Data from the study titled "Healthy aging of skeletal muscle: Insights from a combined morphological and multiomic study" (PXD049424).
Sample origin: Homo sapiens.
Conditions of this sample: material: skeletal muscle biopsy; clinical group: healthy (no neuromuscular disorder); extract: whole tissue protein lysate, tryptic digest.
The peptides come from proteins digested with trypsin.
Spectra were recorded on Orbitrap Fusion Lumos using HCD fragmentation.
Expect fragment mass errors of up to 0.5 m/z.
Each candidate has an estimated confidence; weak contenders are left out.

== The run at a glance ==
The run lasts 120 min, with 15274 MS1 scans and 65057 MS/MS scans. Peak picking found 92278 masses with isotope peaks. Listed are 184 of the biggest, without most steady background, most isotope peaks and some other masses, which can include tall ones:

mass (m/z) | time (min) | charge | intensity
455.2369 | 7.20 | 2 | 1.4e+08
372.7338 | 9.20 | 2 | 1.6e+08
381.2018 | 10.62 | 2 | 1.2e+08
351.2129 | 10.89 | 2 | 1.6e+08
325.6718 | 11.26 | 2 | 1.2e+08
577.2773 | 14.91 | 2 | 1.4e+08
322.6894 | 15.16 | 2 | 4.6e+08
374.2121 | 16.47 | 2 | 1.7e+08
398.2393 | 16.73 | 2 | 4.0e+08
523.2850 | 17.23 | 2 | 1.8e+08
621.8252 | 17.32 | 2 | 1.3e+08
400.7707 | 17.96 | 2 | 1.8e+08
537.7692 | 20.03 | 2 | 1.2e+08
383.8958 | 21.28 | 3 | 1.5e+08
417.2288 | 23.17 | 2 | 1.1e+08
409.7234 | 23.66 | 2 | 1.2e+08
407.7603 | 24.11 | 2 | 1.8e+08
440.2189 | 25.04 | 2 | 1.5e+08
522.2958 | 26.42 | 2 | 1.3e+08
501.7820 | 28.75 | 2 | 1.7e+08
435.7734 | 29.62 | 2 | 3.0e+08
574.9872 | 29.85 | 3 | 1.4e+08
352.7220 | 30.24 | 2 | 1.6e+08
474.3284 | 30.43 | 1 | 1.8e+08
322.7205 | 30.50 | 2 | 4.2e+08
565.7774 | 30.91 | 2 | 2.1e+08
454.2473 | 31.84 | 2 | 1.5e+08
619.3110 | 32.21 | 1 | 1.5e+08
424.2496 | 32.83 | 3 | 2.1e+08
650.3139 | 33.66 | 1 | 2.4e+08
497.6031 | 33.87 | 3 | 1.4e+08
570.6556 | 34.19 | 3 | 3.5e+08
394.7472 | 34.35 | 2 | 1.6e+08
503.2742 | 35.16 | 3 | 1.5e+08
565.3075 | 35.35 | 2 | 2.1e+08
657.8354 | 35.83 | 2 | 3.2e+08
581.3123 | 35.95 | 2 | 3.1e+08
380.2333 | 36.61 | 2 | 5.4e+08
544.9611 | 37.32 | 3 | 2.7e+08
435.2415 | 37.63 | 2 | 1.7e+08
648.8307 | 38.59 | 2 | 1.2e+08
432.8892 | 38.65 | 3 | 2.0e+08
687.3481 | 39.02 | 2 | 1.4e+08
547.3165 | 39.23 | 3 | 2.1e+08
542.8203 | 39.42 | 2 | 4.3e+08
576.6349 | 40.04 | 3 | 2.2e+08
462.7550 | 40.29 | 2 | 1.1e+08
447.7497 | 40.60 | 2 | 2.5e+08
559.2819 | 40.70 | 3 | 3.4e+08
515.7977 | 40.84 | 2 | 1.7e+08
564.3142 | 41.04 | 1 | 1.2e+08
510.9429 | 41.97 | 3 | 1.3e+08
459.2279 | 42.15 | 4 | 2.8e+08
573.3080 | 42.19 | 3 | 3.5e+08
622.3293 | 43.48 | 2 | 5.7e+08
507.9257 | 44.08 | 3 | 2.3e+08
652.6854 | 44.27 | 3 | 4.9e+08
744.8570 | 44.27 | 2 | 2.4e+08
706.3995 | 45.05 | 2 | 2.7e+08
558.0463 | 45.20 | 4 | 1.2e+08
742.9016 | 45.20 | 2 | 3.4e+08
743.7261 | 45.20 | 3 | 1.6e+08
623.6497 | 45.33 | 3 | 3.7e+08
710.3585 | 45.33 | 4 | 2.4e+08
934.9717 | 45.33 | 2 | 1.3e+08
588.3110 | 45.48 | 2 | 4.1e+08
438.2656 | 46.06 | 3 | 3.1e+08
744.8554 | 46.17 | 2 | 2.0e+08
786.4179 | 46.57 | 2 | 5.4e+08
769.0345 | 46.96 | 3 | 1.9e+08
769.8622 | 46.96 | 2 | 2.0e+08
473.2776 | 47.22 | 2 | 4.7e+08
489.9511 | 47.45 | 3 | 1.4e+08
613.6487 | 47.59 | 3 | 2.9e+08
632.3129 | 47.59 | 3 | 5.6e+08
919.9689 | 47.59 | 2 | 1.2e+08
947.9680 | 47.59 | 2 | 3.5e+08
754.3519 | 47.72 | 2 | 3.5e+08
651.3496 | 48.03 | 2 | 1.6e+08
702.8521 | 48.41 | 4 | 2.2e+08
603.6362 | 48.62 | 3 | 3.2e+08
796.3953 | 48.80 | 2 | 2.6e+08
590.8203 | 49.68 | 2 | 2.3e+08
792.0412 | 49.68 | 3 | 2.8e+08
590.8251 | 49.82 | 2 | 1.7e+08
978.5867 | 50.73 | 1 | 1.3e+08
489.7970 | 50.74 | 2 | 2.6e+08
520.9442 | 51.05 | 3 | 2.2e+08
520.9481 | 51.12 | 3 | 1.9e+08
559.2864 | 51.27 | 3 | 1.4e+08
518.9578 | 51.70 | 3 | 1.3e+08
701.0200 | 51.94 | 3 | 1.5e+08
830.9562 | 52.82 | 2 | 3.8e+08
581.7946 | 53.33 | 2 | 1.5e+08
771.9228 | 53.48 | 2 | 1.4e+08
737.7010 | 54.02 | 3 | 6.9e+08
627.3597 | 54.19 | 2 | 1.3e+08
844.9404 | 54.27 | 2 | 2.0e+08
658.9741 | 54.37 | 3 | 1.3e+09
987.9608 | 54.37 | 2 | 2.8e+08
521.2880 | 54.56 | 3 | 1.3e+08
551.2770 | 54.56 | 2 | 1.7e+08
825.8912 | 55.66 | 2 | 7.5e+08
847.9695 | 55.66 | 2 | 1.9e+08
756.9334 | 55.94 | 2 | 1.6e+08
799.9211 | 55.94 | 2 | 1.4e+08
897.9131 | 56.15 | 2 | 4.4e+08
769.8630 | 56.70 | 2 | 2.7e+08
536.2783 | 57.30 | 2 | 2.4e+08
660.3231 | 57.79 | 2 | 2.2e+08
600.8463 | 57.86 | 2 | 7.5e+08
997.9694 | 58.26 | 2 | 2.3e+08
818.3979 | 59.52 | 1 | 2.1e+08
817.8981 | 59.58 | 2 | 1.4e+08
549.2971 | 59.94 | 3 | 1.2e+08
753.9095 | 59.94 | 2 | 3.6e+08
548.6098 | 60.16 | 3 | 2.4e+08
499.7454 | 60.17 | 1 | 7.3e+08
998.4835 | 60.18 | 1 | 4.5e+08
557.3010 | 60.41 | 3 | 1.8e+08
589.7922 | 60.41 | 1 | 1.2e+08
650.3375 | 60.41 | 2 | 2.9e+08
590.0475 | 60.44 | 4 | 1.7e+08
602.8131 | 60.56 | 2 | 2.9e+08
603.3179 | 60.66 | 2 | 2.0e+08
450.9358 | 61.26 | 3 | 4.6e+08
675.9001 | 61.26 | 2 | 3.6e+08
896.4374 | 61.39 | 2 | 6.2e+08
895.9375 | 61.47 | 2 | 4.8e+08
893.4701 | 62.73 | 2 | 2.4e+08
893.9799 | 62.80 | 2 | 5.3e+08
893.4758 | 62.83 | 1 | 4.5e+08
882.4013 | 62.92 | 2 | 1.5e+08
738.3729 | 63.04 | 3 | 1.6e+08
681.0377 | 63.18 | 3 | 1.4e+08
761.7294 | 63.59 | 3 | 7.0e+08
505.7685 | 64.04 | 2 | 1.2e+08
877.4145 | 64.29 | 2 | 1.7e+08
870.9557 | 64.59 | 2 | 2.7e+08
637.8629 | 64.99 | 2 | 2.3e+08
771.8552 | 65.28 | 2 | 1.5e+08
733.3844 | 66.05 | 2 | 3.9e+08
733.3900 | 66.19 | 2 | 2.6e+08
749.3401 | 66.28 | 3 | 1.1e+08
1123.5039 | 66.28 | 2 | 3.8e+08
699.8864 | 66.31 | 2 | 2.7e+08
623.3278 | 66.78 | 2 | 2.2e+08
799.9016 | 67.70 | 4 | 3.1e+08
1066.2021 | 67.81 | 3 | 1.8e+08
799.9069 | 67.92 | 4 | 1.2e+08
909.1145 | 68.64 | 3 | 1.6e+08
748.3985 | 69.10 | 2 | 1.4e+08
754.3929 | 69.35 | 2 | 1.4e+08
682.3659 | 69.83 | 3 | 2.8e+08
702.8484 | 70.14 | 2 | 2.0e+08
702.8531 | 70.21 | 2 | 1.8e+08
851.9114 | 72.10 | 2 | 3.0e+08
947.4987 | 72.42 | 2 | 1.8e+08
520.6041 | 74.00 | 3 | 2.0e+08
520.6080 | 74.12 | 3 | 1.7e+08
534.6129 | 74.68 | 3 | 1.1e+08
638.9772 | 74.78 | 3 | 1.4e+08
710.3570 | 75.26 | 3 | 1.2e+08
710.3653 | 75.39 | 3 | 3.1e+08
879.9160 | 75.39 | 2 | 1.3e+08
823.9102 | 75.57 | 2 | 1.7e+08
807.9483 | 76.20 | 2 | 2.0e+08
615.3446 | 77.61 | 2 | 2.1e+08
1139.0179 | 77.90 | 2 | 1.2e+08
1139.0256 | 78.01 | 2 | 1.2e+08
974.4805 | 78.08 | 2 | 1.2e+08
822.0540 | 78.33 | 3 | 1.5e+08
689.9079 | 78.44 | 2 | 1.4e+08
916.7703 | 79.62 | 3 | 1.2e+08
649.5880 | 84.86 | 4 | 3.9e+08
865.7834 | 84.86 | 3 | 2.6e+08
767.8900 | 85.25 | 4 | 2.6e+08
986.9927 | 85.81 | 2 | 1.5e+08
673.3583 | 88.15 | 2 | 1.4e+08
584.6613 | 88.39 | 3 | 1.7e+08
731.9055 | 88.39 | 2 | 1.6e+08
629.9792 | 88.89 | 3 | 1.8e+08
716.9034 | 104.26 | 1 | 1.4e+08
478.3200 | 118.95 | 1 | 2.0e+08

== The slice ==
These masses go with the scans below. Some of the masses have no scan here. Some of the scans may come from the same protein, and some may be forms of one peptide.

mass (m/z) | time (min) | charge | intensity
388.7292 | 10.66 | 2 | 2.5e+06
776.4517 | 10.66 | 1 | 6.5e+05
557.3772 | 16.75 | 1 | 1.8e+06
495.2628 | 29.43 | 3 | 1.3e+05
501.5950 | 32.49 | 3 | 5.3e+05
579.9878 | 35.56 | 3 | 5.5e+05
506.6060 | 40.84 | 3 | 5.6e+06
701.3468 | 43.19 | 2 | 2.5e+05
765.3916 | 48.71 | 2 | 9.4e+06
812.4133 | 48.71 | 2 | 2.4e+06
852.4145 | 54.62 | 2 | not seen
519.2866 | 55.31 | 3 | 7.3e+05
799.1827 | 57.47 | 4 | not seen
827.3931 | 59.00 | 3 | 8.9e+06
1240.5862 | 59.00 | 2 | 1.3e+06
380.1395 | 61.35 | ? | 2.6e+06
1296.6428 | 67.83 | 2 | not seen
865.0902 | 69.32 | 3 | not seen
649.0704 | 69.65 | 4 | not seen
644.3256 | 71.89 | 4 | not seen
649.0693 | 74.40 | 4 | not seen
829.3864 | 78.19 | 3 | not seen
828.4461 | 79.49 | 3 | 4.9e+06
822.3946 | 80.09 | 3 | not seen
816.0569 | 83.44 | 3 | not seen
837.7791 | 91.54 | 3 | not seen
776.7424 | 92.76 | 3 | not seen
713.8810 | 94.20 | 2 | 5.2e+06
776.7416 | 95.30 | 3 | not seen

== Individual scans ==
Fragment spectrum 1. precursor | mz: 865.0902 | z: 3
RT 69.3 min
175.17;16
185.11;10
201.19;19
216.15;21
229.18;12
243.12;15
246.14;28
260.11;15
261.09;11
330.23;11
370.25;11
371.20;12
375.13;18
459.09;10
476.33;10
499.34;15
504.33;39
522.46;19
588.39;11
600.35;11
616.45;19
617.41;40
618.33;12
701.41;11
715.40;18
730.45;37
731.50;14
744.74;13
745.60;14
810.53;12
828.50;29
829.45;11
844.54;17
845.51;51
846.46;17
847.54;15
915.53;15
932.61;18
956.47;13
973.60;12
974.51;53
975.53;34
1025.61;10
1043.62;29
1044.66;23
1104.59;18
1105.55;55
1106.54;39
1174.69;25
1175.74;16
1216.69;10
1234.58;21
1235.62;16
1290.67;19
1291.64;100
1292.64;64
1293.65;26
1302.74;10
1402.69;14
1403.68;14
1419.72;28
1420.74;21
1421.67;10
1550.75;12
Best candidate: KKLETDISQMQGEMEDILQ(deam)EAR (high, 99%)
Annotated peaks: 175.17 is y1, 229.18 is y2-NH3 or a2, 246.14 is y2, 370.25 is b3, 375.13 is y3, 499.34 is b4, 504.33 is y4, 522.46 is b9++, 600.35 is b5 or y5-NH3, 617.41 is y5, 618.33 is y5 13C, 701.41 is y12-H2O++, 715.40 is b6, 730.45 is y6, 731.50 is y6 13C, 810.53 is b14++ or b7-H2O, 828.50 is b7, 829.45 is b7 13C, 845.51 is y7, 846.46 is y7 13C, 915.53 is b8, 932.61 is b16++, 956.47 is y8-H2O, 974.51 is y8, 975.53 is y8 13C, 1025.61 is b9-H2O, 1043.62 is b9, 1044.66 is b9 13C, 1105.55 is y9, 1106.54 is y9 13C, 1174.69 is b10 or b20++, 1216.69 is y10-H2O, 1234.58 is y10, 1235.62 is y10 13C, 1291.64 is y11, 1292.64 is y11 13C, 1302.74 is b11, 1402.69 is y12-NH3, 1403.68 is y12-NH3 13C, 1419.72 is y12, 1420.74 is y12 13C, 1550.75 is y13

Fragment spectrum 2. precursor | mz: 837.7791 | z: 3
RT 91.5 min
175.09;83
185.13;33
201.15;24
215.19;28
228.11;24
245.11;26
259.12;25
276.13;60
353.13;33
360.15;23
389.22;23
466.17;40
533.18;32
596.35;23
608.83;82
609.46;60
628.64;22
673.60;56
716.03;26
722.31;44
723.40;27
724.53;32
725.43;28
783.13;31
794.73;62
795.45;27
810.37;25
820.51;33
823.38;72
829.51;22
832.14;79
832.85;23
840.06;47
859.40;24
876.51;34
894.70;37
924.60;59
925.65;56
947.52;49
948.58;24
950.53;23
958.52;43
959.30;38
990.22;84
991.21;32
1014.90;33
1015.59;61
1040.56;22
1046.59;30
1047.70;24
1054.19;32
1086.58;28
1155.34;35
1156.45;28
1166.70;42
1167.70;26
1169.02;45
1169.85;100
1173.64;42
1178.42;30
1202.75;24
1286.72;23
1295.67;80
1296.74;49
Best candidate: (fo)-RANLLQAEIEELRATLEQTER (low, 50%); or something else (low, 50%)
Annotated peaks: 175.09 is y1, 185.13 is b1, 228.11 is a2, 533.18 is y4, 596.35 is b5, 608.83 is y10++, 673.60 is y11++, 724.53 is b6, 783.13 is b13++, 794.73 is y13++, 795.45 is b7, 832.14 is precursor-H2O+++, 859.40 is y14++ or y7-NH3, 876.51 is y7, 894.70 is y15++, 924.60 is b8, 947.52 is y8, 948.58 is y8 13C, 958.52 is y16++, 990.22 is b17++, 1014.90 is y17++, 1054.19 is b18++, 1086.58 is y9-NH3, 1166.70 is b10, 1167.70 is b10 13C, 1169.02 is b20++, 1295.67 is b11, 1296.74 is b11 13C

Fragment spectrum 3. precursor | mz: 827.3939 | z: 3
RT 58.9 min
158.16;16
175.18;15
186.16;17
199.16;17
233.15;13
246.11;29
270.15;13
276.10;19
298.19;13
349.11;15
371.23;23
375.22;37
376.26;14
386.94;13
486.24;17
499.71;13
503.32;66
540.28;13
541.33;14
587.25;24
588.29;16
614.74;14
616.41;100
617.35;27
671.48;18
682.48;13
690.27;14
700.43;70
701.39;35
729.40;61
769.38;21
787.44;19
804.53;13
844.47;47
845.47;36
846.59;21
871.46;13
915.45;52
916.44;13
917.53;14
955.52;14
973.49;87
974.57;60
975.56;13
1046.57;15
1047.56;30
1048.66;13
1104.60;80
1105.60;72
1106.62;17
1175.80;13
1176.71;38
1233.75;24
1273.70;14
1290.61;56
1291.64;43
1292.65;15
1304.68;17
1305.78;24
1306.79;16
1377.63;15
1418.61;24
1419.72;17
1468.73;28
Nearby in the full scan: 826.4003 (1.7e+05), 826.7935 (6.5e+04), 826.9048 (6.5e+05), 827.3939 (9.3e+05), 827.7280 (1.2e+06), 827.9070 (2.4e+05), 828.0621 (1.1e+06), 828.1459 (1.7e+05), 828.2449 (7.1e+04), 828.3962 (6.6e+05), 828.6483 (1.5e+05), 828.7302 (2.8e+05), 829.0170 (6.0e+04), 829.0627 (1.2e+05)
Compared with scan 1, this peptide measures about 113.09 Da lighter. Recurring here: scan 1's y1, y2 and y3.
Best candidate: KLETDISQM(ox)QGEMEDILQEAR (fairly high, 95%)
Annotated peaks: 175.18 is y1, 186.16 is b3++, 246.11 is y2, 371.23 is b3, 375.22 is y3, 486.24 is y4-NH3, 503.32 is y4, 616.41 is y5, 682.48 is b6-H2O, 700.43 is b6, 701.39 is b6 13C, 729.40 is y6, 769.38 is b7-H2O, 787.44 is b7, 844.47 is y7, 915.45 is b8, 916.44 is b8 13C, 955.52 is y8-H2O, 973.49 is y8, 974.57 is y8 13C, 1046.57 is y18-H2O++, 1104.60 is y9, 1176.71 is y20++, 1290.61 is y11, 1291.64 is y11 13C, 1418.61 is y12, 1419.72 is y12 13C

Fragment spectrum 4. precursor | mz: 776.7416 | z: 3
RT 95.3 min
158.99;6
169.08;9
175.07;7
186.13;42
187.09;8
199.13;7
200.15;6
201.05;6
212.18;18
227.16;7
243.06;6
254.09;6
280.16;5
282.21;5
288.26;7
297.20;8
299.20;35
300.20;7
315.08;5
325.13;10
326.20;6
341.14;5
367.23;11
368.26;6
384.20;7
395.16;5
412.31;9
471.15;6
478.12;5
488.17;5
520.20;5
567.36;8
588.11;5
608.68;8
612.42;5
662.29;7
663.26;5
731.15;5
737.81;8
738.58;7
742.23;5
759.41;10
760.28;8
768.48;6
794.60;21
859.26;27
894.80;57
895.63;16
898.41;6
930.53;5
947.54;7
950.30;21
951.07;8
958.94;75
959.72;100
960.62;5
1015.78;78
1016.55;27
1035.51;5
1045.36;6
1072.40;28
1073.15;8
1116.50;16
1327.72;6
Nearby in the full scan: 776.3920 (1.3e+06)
Best candidate: ANLLQ(deam)AEIEELRATLEQTER (fairly high, 90%)
Annotated peaks: 169.08 is b2-NH3, 175.07 is y1, 186.13 is b2, 282.21 is b3-NH3, 299.20 is b3, 395.16 is b4-NH3, 412.31 is b4, 608.68 is y10++, 612.42 is b6, 662.29 is y5, 768.48 is b14-H2O++, 794.60 is y13++, 859.26 is y14++, 894.80 is y15++, 898.41 is b16++, 930.53 is y8-NH3, 947.54 is y8, 950.30 is y16-H2O++, 958.94 is y16++, 1015.78 is y17++, 1072.40 is y18++, 1327.72 is y11-H2O

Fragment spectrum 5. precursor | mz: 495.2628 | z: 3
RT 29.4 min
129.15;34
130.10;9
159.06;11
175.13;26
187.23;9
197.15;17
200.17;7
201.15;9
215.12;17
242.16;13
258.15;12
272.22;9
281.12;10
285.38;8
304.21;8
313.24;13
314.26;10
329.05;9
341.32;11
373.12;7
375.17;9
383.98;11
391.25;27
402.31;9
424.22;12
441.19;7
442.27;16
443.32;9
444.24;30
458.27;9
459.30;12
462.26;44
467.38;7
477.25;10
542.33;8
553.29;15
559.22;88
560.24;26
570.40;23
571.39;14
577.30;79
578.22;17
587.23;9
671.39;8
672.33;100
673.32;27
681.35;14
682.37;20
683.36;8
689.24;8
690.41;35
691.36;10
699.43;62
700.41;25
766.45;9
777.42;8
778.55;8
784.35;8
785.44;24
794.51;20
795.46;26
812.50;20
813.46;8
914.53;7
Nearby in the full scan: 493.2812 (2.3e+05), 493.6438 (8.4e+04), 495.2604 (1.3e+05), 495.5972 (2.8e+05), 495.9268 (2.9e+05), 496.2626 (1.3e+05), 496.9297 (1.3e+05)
Best candidate: KIAEQELLD(-h2o)ASER (medium, 80%); or KIAEQE(-h2o)LLDASER (very low, 5%); or something else (very low, 15%)
The doubt is over which residue is modified.
Annotated peaks (first sequence): 175.13 is y1, 242.16 is b2, 285.38 is a3, 304.21 is y2, 313.24 is b3, 341.32 is b6-H2O++, 373.12 is y3-H2O, 391.25 is y3, 442.27 is b4, 444.24 is y4-H2O, 462.26 is y4, 553.29 is b5-NH3, 559.22 is y5, 560.24 is y5 13C, 570.40 is b5, 577.30 is y10-H2O++, 672.33 is y6, 673.32 is y6 13C, 681.35 is b6-H2O, 699.43 is b6, 700.41 is b6 13C, 785.44 is y7, 794.51 is b7-H2O, 812.50 is b7, 813.46 is b7 13C, 914.53 is y8

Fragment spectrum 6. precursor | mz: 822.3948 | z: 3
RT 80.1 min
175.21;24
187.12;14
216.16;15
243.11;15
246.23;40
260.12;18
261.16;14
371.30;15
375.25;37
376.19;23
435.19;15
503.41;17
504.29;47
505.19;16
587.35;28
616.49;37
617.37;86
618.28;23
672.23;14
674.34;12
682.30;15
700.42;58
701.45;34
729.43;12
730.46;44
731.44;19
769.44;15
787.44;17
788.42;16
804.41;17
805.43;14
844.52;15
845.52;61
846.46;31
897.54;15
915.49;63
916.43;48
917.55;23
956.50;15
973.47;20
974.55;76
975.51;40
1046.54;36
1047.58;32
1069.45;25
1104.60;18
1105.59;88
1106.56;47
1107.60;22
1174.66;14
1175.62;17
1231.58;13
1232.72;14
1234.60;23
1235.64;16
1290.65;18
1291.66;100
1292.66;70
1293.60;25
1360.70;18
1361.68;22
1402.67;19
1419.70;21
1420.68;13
Compared with scan 1, this peptide measures about 128.09 Da lighter. Recurring here: scan 1's y5, y6, y7, y8, y9, y10, y11 and y12. Shifted by that mass: scan 1's b4 to 371.30 (b3 here), b6 to 587.35 (b5 here), b7 to 700.42 (b6 here), b8 to 787.44 (b7 here), b9 to 915.49 (b8 here).
Best candidate: KLETDISQMQGEMEDILQ(deam)EAR (fairly high, 95%)
Annotated peaks: 175.21 is y1, 246.23 is y2, 371.30 is b3, 375.25 is y3, 504.29 is y4, 505.19 is y4 13C, 587.35 is b5, 616.49 is b11++, 617.37 is y5, 618.28 is y5 13C, 700.42 is b6, 701.45 is b6 13C, 730.46 is y6, 731.44 is y6 13C, 769.44 is b7-H2O, 787.44 is b7, 845.52 is y7, 846.46 is y7 13C, 897.54 is b8-H2O, 915.49 is b8, 956.50 is y8-H2O, 974.55 is y8, 975.51 is y8 13C, 1046.54 is b9, 1105.59 is y9, 1106.56 is y9 13C, 1174.66 is b10, 1231.58 is b11, 1234.60 is y10, 1235.64 is y10 13C, 1291.66 is y11, 1292.66 is y11 13C, 1360.70 is b12, 1402.67 is y12-NH3, 1419.70 is y12, 1420.68 is y12 13C

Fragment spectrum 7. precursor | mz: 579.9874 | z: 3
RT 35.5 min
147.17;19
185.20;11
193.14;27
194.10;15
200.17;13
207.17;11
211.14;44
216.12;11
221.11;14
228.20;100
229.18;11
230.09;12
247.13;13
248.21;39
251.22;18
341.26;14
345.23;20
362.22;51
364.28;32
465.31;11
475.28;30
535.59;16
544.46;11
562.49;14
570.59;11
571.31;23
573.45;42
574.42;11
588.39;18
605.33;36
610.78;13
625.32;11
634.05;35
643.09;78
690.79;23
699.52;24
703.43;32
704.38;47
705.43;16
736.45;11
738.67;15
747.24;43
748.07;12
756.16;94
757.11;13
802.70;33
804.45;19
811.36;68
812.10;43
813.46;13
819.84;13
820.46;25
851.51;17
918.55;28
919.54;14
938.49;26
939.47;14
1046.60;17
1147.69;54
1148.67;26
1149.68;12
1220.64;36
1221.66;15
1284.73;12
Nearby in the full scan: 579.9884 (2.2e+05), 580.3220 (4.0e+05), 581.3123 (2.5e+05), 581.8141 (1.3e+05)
Best candidate: VQLLHTQNTS(fo)LINTK (fairly high, 85%); or something else (very low, 15%)
Annotated peaks: 147.17 is y1, 200.17 is a2, 211.14 is b2-NH3, 228.20 is b2, 248.21 is y2, 341.26 is b3, 345.23 is y3-NH3, 362.22 is y3, 475.28 is y4, 588.39 is y5, 643.09 is y11++, 699.52 is y12++, 703.43 is y6, 756.16 is y13++, 804.45 is y7, 819.84 is y14++, 820.46 is b7, 918.55 is y8, 919.54 is y8 13C, 1046.60 is y9, 1147.69 is y10, 1148.67 is y10 13C, 1284.73 is y11

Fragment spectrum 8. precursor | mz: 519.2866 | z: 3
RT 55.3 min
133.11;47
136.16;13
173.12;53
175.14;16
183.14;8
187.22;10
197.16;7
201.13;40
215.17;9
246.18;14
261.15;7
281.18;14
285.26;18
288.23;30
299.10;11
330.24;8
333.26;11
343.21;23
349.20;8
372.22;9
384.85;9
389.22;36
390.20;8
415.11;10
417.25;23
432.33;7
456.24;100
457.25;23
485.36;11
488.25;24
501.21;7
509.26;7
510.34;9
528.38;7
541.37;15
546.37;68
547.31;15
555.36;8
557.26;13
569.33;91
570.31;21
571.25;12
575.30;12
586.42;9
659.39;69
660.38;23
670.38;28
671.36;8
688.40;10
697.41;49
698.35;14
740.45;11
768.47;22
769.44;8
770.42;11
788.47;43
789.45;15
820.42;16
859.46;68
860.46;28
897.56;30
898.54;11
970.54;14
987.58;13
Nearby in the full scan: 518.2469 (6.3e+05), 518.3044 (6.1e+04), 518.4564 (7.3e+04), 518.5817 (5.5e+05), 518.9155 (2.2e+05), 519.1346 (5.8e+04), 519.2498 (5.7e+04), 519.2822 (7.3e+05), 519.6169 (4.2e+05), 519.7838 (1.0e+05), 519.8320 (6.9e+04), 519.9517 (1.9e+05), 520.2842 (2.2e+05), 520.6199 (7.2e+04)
Best candidate: RAN(deam)LLQAEIEELR (fairly high, 90%)
Annotated peaks: 175.14 is y1, 285.26 is b5++, 288.23 is y2, 330.24 is y5++, 343.21 is b3, 349.20 is b6++, 384.85 is b7++, 417.25 is y3, 456.24 is b4, 457.25 is b4 13C, 528.38 is y4-H2O, 541.37 is a5, 546.37 is y4, 547.31 is y4 13C, 569.33 is b5, 659.39 is y5, 660.38 is y5 13C, 697.41 is b6, 698.35 is b6 13C, 768.47 is b7, 769.44 is b7 13C, 770.42 is y6-H2O, 788.47 is y6, 789.45 is y6 13C, 859.46 is y7, 860.46 is y7 13C, 897.56 is b8, 898.54 is b8 13C, 970.54 is y8-NH3, 987.58 is y8

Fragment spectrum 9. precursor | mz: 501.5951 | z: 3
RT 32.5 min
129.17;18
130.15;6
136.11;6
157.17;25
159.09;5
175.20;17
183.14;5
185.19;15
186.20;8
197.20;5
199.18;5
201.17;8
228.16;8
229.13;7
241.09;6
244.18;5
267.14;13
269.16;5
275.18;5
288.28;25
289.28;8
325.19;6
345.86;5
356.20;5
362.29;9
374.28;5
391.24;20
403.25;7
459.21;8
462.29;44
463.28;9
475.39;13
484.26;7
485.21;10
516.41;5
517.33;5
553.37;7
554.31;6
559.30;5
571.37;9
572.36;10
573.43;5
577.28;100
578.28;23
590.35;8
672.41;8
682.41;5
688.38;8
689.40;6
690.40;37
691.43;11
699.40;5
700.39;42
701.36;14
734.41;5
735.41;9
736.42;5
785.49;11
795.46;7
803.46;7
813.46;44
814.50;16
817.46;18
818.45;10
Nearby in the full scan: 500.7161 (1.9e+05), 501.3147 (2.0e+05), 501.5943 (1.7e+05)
Best candidate: KIAEQ(deam)ELLDASER (fairly high, 95%)
Annotated peaks: 157.17 is y1-H2O or b3++, 175.20 is y1, 345.86 is y6++, 391.24 is y3, 462.29 is y4, 463.28 is y4 13C, 553.37 is b5-H2O, 559.30 is y5-H2O, 571.37 is b5, 577.28 is y5, 578.28 is y5 13C, 682.41 is b6-H2O, 690.40 is y6, 691.43 is y6 13C, 700.39 is b6, 701.36 is b6 13C, 785.49 is y7-H2O or a7, 795.46 is b7-H2O, 803.46 is y7, 813.46 is b7, 814.50 is b7 13C

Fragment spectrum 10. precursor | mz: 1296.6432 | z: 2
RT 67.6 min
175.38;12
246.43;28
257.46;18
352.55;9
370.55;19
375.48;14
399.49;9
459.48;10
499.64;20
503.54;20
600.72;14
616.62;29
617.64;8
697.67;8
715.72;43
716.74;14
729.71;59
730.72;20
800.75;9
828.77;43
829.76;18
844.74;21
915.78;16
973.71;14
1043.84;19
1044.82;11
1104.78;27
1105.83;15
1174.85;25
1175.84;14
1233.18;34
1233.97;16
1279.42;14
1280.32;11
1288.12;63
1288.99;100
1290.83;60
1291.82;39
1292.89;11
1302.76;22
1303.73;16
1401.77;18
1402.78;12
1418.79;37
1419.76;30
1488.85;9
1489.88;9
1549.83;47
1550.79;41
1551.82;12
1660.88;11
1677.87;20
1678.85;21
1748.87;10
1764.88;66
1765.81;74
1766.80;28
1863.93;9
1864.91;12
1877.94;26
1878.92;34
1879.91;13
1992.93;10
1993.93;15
Relative to scan 1, the neutral mass is about 0.98 Da lighter. Recurring here: that scan's b6, b7, b8, b9, b11, y1, y2 and y3.
Best candidate: KKLETDISQMQGEMEDILQEAR (high, 99%)
Annotated peaks: 175.38 is y1, 246.43 is y2, 257.46 is b2, 352.55 is b3-H2O, 370.55 is b3, 375.48 is y3, 499.64 is b4, 503.54 is y4, 600.72 is b5, 616.62 is y5, 617.64 is y5 13C, 697.67 is b6-H2O, 715.72 is b6, 716.74 is b6 13C, 729.71 is y6, 730.72 is y6 13C, 800.75 is a7, 828.77 is b7, 829.76 is b7 13C, 844.74 is y7, 915.78 is b8, 973.71 is y8, 1043.84 is b9, 1044.82 is b9 13C, 1104.78 is y9, 1105.83 is y9 13C, 1174.85 is b10, 1175.84 is b10 13C, 1288.12 is precursor-H2O++, 1290.83 is y11, 1291.82 is y11 13C, 1302.76 is b11, 1303.73 is b11 13C, 1401.77 is y12-NH3, 1402.78 is y12-NH3 13C, 1418.79 is y12, 1419.76 is y12 13C, 1488.85 is b13, 1489.88 is b13 13C, 1549.83 is y13, 1550.79 is y13 13C, 1660.88 is y14-NH3, 1677.87 is y14, 1678.85 is y14 13C, 1748.87 is b15, 1764.88 is y15, 1765.81 is y15 13C, 1863.93 is b16, 1864.91 is b16 13C, 1877.94 is y16, 1878.92 is y16 13C, 1992.93 is y17, 1993.93 is y17 13C

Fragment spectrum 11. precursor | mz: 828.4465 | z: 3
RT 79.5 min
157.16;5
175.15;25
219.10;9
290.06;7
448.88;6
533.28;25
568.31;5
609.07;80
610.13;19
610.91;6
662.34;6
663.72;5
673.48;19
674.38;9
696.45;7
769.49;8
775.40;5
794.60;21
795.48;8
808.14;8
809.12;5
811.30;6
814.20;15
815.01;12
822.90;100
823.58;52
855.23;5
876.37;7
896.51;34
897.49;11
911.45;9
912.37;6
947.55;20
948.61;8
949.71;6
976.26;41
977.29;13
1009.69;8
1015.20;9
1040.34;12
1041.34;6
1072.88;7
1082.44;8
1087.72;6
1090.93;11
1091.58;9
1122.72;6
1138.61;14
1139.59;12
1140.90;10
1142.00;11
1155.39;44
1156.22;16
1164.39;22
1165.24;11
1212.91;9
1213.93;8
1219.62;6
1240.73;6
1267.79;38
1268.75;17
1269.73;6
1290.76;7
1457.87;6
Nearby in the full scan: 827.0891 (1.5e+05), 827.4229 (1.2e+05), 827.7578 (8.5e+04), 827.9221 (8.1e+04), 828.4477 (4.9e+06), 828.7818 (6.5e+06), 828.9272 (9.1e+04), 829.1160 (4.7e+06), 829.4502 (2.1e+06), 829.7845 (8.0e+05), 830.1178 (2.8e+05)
Against scan 4, the neutral mass is about 155.11 Da heavier. Shared peaks include that scan's y1, y5, y8, y10++ and y13++. Moved by the same mass, divided by the ion's charge: scan 4's b16++ to 976.26 (b17++ here).
Best candidate: RANLLQAEIEELRATLEQTER (high, 99%)
Annotated peaks: 157.16 is y1-H2O, 175.15 is y1, 448.88 is b8++, 533.28 is y4, 568.31 is b5, 609.07 is y10++, 662.34 is y5, 673.48 is y11++, 696.45 is b6, 775.40 is y6, 794.60 is y13++, 855.23 is b15++, 876.37 is y7, 896.51 is b8, 897.49 is b8 13C, 911.45 is b16++, 947.55 is y8, 948.61 is y8 13C, 976.26 is b17++, 1009.69 is b9, 1015.20 is y17++, 1040.34 is b18++, 1090.93 is b19++, 1138.61 is b10, 1139.59 is b10 13C, 1155.39 is b20++, 1164.39 is y20++, 1267.79 is b11, 1268.75 is b11 13C

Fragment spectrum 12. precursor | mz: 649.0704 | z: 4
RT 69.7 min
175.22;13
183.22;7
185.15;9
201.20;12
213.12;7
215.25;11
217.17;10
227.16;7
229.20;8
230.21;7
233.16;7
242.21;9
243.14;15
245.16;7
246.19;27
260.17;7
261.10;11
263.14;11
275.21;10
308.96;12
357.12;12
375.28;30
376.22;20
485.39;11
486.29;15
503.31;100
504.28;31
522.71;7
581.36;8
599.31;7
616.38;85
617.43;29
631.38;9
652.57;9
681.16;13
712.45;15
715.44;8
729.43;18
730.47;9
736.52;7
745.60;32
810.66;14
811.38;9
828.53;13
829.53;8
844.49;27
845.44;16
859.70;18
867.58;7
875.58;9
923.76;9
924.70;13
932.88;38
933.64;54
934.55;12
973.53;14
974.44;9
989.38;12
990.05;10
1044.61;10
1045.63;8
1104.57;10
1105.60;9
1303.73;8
Same neutral mass as scan 1, in a different charge state and at about the same time. A modification may sit on another residue here, which would move the fragments between the two sites. Recurring here: that scan's b6, b7, b9++, b16++, y1, y2 and y3.
Best candidate: KKLETDISQ(deam)MQGEMEDILQEAR (fairly high, 85%); or KKLETDISQMQ(deam)GEMEDILQEAR (very low, 10%)
The doubt is over which residue is modified.
Annotated peaks (first sequence): 175.22 is y1, 246.19 is y2, 308.96 is y5++, 375.28 is y3, 486.29 is y4-NH3, 503.31 is y4, 504.28 is y4 13C, 522.71 is b9++, 599.31 is y5-NH3, 616.38 is y5, 617.43 is y5 13C, 652.57 is b11++, 681.16 is b12++, 712.45 is y6-NH3, 715.44 is b6, 729.43 is y6, 730.47 is y6 13C, 736.52 is b13-H2O++, 745.60 is b13++, 828.53 is b7, 829.53 is b7 13C, 844.49 is y7, 845.44 is y7 13C, 875.58 is b15++, 932.88 is b16++, 973.53 is y8, 974.44 is y8 13C, 1044.61 is b9, 1104.57 is y9, 1303.73 is b11

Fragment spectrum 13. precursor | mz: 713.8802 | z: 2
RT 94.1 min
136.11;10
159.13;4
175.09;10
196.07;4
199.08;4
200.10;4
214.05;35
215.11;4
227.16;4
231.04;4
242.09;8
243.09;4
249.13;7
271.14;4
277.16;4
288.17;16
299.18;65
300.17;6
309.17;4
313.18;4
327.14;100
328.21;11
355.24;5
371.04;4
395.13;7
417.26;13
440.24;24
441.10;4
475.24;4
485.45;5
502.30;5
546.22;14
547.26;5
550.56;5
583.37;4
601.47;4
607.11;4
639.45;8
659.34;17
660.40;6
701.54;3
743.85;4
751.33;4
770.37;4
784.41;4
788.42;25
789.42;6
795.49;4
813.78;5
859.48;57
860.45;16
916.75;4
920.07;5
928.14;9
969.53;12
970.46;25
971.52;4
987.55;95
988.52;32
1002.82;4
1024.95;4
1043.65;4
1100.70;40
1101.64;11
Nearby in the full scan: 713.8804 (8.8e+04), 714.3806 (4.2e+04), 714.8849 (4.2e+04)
Compared with scan 8, the neutral mass is about 129.09 Da lighter. Shared peaks include scan 8's y1, y2, y3, y4, y5, y6, y7 and y8. Shifted by that mass: that scan's b3 to 214.05 (b2 here), b4 to 327.14 (b3 here), b5 to 440.24 (b4 here), b7 to 639.45 (b6 here).
Best candidate: (fo)-ANLLQAEIEELR (fairly high, 85%); or something else (very low, 15%)
Annotated peaks: 175.09 is y1, 196.07 is b2-H2O, 214.05 is b2, 271.14 is y2-NH3, 288.17 is y2, 299.18 is a3, 309.17 is b3-H2O, 327.14 is b3, 417.26 is y3, 440.24 is b4, 441.10 is b4 13C, 546.22 is y4, 547.26 is y4 13C, 639.45 is b6, 659.34 is y5, 660.40 is y5 13C, 751.33 is b7-NH3, 770.37 is y6-H2O, 788.42 is y6, 789.42 is y6 13C, 859.48 is y7, 860.45 is y7 13C, 969.53 is y8-H2O, 970.46 is y8-NH3, 971.52 is y8-NH3 13C, 987.55 is y8, 988.52 is y8 13C, 1100.70 is y9, 1101.64 is y9 13C

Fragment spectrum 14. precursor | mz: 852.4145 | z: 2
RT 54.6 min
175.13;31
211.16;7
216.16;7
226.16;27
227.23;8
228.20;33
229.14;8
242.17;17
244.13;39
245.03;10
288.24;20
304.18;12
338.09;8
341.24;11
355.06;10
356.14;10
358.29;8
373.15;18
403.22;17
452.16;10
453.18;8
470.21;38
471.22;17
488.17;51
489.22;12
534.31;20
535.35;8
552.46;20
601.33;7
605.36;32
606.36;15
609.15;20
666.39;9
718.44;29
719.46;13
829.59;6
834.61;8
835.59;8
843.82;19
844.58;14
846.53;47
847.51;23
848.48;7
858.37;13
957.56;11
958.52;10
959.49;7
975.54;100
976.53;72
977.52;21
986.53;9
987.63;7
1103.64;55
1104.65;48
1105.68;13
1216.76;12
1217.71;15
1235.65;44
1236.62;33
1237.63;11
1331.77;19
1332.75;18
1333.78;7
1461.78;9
Best candidate: (fo)-SQEDLKEQLAMVER (medium, 80%); or S(fo)QEDLKEQLAMVER (very low, 5%); or something else (very low, 15%)
The doubt is over which residue is modified.
Annotated peaks (first sequence): 175.13 is y1, 216.16 is a2, 226.16 is b2-H2O, 244.13 is b2, 304.18 is y2, 356.14 is b3-NH3, 373.15 is b3, 403.22 is y3, 470.21 is b4-H2O, 488.17 is b4, 489.22 is b4 13C, 534.31 is y4, 535.35 is y4 13C, 552.46 is y9++, 601.33 is b5, 605.36 is y5, 606.36 is y5 13C, 609.15 is y10++, 666.39 is y11++, 718.44 is y6, 719.46 is y6 13C, 829.59 is y7-NH3, 846.53 is y7, 847.51 is y7 13C, 858.37 is b7, 957.56 is y8-H2O, 975.54 is y8, 976.53 is y8 13C, 986.53 is b8, 1103.64 is y9, 1104.65 is y9 13C, 1216.76 is y10, 1331.77 is y11, 1332.75 is y11 13C

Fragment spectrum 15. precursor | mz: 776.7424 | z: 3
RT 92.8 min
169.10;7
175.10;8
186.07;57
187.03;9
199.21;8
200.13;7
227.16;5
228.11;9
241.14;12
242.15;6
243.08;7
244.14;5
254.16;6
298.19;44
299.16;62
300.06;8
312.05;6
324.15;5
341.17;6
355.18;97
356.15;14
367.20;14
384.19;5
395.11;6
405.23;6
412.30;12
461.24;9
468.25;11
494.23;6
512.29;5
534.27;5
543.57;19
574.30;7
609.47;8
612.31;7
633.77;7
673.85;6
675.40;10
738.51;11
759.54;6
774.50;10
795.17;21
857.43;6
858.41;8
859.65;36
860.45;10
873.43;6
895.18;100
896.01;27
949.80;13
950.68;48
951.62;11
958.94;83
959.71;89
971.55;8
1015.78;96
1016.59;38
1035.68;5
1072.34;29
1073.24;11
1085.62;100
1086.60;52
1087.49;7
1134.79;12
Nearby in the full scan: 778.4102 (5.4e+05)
Same precursor as scan 4, but 3 min earlier. A modification may sit on another residue here, which would move the fragments between the two sites. Shared peaks include scan 4's b3, b4, y1, y14++, y15++, y16++, y17++ and y18++.
Best candidate: ANLLQAEIEELRATLEQ(deam)TER (fairly high, 95%)
Annotated peaks: 169.10 is b2-NH3, 175.10 is y1, 186.07 is b2, 299.16 is b3, 405.23 is y3, 412.30 is b4, 512.29 is a5, 534.27 is y4, 609.47 is y10++, 673.85 is y11++, 738.51 is y12++, 795.17 is y13++, 859.65 is y14++, 895.18 is y15++, 958.94 is y16++, 1015.78 is y17++, 1072.34 is y18++

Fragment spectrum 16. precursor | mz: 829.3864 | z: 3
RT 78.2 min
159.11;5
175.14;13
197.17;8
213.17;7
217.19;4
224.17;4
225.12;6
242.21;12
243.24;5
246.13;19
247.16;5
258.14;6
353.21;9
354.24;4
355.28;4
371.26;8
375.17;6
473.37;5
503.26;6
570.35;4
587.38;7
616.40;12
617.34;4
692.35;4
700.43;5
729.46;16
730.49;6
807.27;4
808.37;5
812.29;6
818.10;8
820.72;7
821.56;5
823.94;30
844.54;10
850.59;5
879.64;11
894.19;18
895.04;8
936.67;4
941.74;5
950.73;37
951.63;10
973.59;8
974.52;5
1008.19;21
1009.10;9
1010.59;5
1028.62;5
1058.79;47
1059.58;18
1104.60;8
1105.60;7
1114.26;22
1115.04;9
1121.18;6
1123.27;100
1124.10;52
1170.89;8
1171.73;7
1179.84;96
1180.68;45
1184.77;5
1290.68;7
Best candidate: unidentified

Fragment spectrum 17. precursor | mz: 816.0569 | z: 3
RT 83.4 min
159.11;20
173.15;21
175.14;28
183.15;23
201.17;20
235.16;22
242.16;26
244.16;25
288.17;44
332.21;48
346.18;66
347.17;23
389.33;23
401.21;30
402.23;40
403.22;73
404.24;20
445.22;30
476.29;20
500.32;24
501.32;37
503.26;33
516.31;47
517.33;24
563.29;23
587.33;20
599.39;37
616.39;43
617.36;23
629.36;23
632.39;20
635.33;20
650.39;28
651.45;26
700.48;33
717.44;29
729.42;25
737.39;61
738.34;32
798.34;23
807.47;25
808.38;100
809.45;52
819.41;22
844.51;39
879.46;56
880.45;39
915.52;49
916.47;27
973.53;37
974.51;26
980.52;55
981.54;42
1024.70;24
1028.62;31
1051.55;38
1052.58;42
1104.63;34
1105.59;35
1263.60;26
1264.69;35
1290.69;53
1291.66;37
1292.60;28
Compared with scan 6, this peptide measures about 19.01 Da lighter. Shared peaks include scan 6's b5, b6 and y1.
Best candidate: KLETDIS(-h2o)QMQGEMEDILQEAR (medium, 75%); or something else (very low, 25%)
Annotated peaks: 175.14 is y1, 242.16 is b2, 503.26 is y4, 587.33 is b5, 616.39 is y5, 700.48 is b6, 729.42 is y6, 737.39 is b13++, 844.51 is y7, 879.46 is b8-H2O, 880.45 is b8-H2O 13C, 973.53 is y8, 974.51 is y8 13C, 1028.62 is b9, 1104.63 is y9, 1290.69 is y11, 1291.66 is y11 13C

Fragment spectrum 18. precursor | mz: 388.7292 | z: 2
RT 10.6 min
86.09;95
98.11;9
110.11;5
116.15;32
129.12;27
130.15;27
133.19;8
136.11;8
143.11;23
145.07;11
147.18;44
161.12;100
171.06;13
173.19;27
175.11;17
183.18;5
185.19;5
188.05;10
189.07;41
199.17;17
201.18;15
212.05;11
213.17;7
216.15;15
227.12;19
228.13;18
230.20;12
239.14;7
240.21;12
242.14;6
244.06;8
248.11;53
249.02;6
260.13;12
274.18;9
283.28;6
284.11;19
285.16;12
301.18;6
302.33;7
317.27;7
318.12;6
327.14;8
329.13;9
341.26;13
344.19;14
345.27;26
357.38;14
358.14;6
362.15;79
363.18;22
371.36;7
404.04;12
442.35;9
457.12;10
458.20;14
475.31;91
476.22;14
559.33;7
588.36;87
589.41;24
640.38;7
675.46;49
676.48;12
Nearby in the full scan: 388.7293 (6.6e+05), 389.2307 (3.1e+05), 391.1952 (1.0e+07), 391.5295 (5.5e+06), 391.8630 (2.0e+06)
Relative to scan 7, the neutral mass is about 961.50 Da lighter. Shared peaks include scan 7's y1, y2, y3, y4 and y5.
Best candidate: TSLINTK (high, 99%)
Annotated peaks: 86.09 is imm L/I, 129.12 is y1-H2O, 147.18 is y1, 161.12 is a2, 171.06 is b2-H2O, 189.07 is b2, 248.11 is y2, 274.18 is a3, 284.11 is b3-H2O, 344.19 is y3-H2O, 362.15 is y3, 363.18 is y3 13C, 458.20 is y4-NH3, 475.31 is y4, 476.22 is y4 13C, 588.36 is y5, 589.41 is y5 13C, 675.46 is y6, 676.48 is y6 13C

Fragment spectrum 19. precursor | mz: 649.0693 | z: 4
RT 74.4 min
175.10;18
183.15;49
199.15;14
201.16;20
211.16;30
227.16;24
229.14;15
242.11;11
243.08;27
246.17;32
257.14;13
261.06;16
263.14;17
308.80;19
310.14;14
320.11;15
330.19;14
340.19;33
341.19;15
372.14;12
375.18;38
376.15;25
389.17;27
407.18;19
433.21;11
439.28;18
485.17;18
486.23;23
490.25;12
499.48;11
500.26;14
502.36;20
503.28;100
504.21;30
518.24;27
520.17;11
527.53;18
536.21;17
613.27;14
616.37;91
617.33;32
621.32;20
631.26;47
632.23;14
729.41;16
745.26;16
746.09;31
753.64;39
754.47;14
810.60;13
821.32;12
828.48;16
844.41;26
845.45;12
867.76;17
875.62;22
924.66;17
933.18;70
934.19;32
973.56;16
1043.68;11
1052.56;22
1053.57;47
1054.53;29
Same neutral mass as scan 1, at another charge, but 5 min later. A modification may sit on another residue here, which would move the fragments between the two sites. Recurring here: that scan's b4, b7, b9, y1, y2 and y3.
Best candidate: KKLETDISQMQ(deam)GEMEDILQEAR (medium, 70%); or KKLETDISQ(deam)MQGEMEDILQEAR (very low, 15%); or KKLETDISQMQGEMEDILQEAR with an M+1 precursor (very low, 10%)
Annotated peaks (first sequence): 175.10 is y1, 229.14 is y2-NH3 or a2, 246.17 is y2, 257.14 is b2, 308.80 is y5++, 375.18 is y3, 486.23 is y4-NH3, 499.48 is b4, 503.28 is y4, 504.21 is y4 13C, 616.37 is y5, 617.33 is y5 13C, 729.41 is y6, 828.48 is b7, 844.41 is y7, 845.45 is y7 13C, 875.62 is b15++, 933.18 is b16++, 973.56 is y8, 1043.68 is b9

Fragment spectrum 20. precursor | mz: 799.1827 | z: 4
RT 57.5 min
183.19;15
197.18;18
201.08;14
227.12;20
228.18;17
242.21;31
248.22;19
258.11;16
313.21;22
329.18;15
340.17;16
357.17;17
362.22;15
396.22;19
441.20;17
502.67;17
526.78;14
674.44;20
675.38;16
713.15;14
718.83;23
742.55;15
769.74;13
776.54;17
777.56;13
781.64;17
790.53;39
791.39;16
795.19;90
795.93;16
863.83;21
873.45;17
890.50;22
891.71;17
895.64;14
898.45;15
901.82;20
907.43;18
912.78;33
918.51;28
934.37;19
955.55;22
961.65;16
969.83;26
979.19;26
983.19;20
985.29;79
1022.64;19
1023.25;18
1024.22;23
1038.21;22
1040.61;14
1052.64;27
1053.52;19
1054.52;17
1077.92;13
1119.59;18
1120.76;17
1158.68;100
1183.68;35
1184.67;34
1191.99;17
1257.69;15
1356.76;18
Best candidate: KIAEQELLDASERVQ(deam)LLHTQNTSLINTK (low, 40%); or KIAEQELLDASERVQLLHTQ(deam)NTSLINTK (very low, 25%); or KIAEQELLDASERVQLLHTQN(deam)TSLINTK (very low, 15%); or something else (very low, 20%)
The doubt is over which residue is modified.
Annotated peaks (first sequence): 242.21 is b2, 248.22 is y2, 313.21 is b3, 362.22 is y3, 776.54 is y7, 873.45 is y8-NH3, 890.50 is y8, 907.43 is b24+++ or b8-H2O, 912.78 is b16++, 918.51 is y24+++, 934.37 is y16++, 969.83 is b17++, 983.19 is b26+++, 985.29 is y26+++, 1022.64 is b9-H2O or y27+++, 1038.21 is b18++, 1040.61 is b9, 1077.92 is y19++, 1119.59 is y10, 1191.99 is y21++

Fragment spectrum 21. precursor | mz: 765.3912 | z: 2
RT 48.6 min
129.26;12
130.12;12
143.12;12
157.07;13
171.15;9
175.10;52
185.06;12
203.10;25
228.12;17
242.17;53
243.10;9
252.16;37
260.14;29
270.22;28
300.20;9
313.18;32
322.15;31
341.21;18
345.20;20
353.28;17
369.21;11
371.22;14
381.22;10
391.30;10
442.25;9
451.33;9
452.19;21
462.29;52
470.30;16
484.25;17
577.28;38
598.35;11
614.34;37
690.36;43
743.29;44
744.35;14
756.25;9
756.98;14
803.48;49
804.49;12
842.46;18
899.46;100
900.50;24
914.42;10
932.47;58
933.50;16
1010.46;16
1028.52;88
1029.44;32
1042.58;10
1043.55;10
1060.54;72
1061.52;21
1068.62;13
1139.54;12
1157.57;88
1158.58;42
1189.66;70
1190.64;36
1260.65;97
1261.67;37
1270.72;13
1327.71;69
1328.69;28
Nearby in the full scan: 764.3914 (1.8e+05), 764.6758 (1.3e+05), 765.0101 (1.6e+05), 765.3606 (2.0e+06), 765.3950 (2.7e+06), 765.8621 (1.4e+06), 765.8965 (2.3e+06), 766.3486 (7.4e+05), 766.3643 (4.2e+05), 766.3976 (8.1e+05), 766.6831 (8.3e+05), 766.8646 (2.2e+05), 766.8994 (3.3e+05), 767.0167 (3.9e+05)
Compared with scan 9, the neutral mass is about 27.00 Da heavier. Recurring here: that scan's y1, y3, y4, y5, y6 and y7. Shifted by that mass: scan 9's b5 to 598.35.
Best candidate: (fo)-KIAEQELLDASER (fairly high, 90%)
Annotated peaks: 129.26 is a1, 157.07 is b1, 175.10 is y1, 242.17 is a2, 252.16 is b2-H2O, 270.22 is b2, 313.18 is a3, 341.21 is b3, 391.30 is y3, 442.25 is a4, 452.19 is b4-H2O, 462.29 is y4, 470.30 is b4, 577.28 is y5, 598.35 is b5, 690.36 is y6, 756.25 is precursor-H2O++, 803.48 is y7, 804.49 is y7 13C, 932.47 is y8, 933.50 is y8 13C, 1042.58 is y9-H2O, 1043.55 is y9-NH3, 1060.54 is y9, 1061.52 is y9 13C, 1068.62 is b9, 1139.54 is b10, 1189.66 is y10, 1190.64 is y10 13C, 1260.65 is y11, 1261.67 is y11 13C

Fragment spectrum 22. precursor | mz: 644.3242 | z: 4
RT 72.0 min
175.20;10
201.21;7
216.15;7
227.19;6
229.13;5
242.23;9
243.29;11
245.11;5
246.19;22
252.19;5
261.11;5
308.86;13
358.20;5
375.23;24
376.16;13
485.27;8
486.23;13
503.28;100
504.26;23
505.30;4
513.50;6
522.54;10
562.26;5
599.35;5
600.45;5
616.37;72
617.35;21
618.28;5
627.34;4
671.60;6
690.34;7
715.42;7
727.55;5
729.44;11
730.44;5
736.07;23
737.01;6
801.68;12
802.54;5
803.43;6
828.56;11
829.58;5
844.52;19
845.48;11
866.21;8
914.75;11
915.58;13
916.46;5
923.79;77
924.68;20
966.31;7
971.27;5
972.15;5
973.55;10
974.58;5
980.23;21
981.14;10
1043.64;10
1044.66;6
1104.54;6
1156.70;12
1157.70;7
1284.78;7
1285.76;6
Best candidate: not identified

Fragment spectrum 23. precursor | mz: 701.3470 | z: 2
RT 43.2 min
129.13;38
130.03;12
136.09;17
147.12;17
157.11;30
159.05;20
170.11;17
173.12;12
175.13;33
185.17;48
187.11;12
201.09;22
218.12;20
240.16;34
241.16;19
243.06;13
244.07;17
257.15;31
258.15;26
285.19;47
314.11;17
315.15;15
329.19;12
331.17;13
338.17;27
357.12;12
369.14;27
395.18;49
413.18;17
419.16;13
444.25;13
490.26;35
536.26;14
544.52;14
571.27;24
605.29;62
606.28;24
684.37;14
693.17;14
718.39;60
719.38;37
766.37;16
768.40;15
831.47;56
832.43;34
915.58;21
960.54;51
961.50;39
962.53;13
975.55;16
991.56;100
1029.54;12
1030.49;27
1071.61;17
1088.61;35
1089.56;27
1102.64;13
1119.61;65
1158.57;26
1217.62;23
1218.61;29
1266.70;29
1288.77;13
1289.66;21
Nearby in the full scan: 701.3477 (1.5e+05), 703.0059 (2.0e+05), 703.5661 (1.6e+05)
Best candidate: IAEQELLDAS(fo)ER (fairly high, 85%); or something else (very low, 15%)
Annotated peaks: 157.11 is a2 or y1-H2O, 175.13 is y1, 185.17 is b2, 314.11 is b3, 419.16 is y3, 490.26 is y4, 571.27 is b5, 605.29 is y5, 606.28 is y5 13C, 684.37 is b6, 718.39 is y6, 719.38 is y6 13C, 831.47 is y7, 832.43 is y7 13C, 960.54 is y8, 961.50 is y8 13C, 1088.61 is y9, 1089.56 is y9 13C, 1217.62 is y10, 1288.77 is y11

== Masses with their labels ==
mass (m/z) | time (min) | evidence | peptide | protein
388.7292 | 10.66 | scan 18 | TSLINTK | MYH2 (or a close relative)
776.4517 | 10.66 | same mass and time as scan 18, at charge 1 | TSLINTK | MYH2 (or a close relative)
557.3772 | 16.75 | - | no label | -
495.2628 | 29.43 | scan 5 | KIAEQELLD(-h2o)ASER (site uncertain) | MYH2 (or a close relative)
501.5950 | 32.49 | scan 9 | KIAEQ(deam)ELLDASER | MYH2 (or a close relative)
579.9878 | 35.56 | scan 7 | VQLLHTQNTS(fo)LINTK | MYH2 (or a close relative)
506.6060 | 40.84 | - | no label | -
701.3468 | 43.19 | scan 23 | IAEQELLDAS(fo)ER | MYH2 (or a close relative)
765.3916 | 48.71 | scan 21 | (fo)-KIAEQELLDASER | MYH2 (or a close relative)
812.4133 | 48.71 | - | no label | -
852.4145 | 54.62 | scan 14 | (fo)-SQEDLKEQLAMVER (site uncertain) | MYH2 (or a close relative)
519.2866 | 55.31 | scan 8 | RAN(deam)LLQAEIEELR | MYH2 (or a close relative)
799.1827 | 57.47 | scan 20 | KIAEQELLDASERVQ(deam)LLHTQNTSLINTK (site uncertain) | MYH2 (or a close relative)
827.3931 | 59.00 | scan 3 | KLETDISQM(ox)QGEMEDILQEAR | MYH2
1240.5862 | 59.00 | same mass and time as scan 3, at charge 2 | KLETDISQM(ox)QGEMEDILQEAR | MYH2
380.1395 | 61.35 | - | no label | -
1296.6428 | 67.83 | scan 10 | KKLETDISQMQGEMEDILQEAR | MYH2
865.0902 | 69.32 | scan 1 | KKLETDISQMQGEMEDILQ(deam)EAR | MYH2
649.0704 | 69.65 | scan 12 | KKLETDISQ(deam)MQGEMEDILQEAR (site uncertain) | MYH2
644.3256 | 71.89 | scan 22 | no label | -
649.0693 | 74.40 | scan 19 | KKLETDISQMQ(deam)GEMEDILQEAR (modification uncertain) | MYH2
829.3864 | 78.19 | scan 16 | no label | -
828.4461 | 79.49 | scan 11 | RANLLQAEIEELRATLEQTER | MYH2 (or a close relative)
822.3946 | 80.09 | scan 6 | KLETDISQMQGEMEDILQ(deam)EAR | MYH2
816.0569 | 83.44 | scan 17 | KLETDIS(-h2o)QMQGEMEDILQEAR (uncertain) | MYH2, if the peptide is right
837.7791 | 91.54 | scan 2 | (fo)-RANLLQAEIEELRATLEQTER (uncertain) | MYH2 (or a close relative), if the peptide is right
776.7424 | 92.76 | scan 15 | ANLLQAEIEELRATLEQ(deam)TER | MYH2 (or a close relative)
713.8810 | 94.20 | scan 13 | (fo)-ANLLQAEIEELR | MYH2 (or a close relative)
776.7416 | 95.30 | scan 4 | ANLLQ(deam)AEIEELRATLEQTER | MYH2 (or a close relative)

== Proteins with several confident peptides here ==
- Scans 1, 3, 4, 5, 6, 7, 8, 9, 10, 11, 12, 13, 14, 15, 18, 19, 20, 21 and 23: 12 peptides of Myosin-2 (MYH2, Q9UKX2). These scans cover residues 1669-1703 and 1706-1755 of its 1941 residues. 10 of the peptides could also come from a close relative. Scans 2 and 17 may belong here too.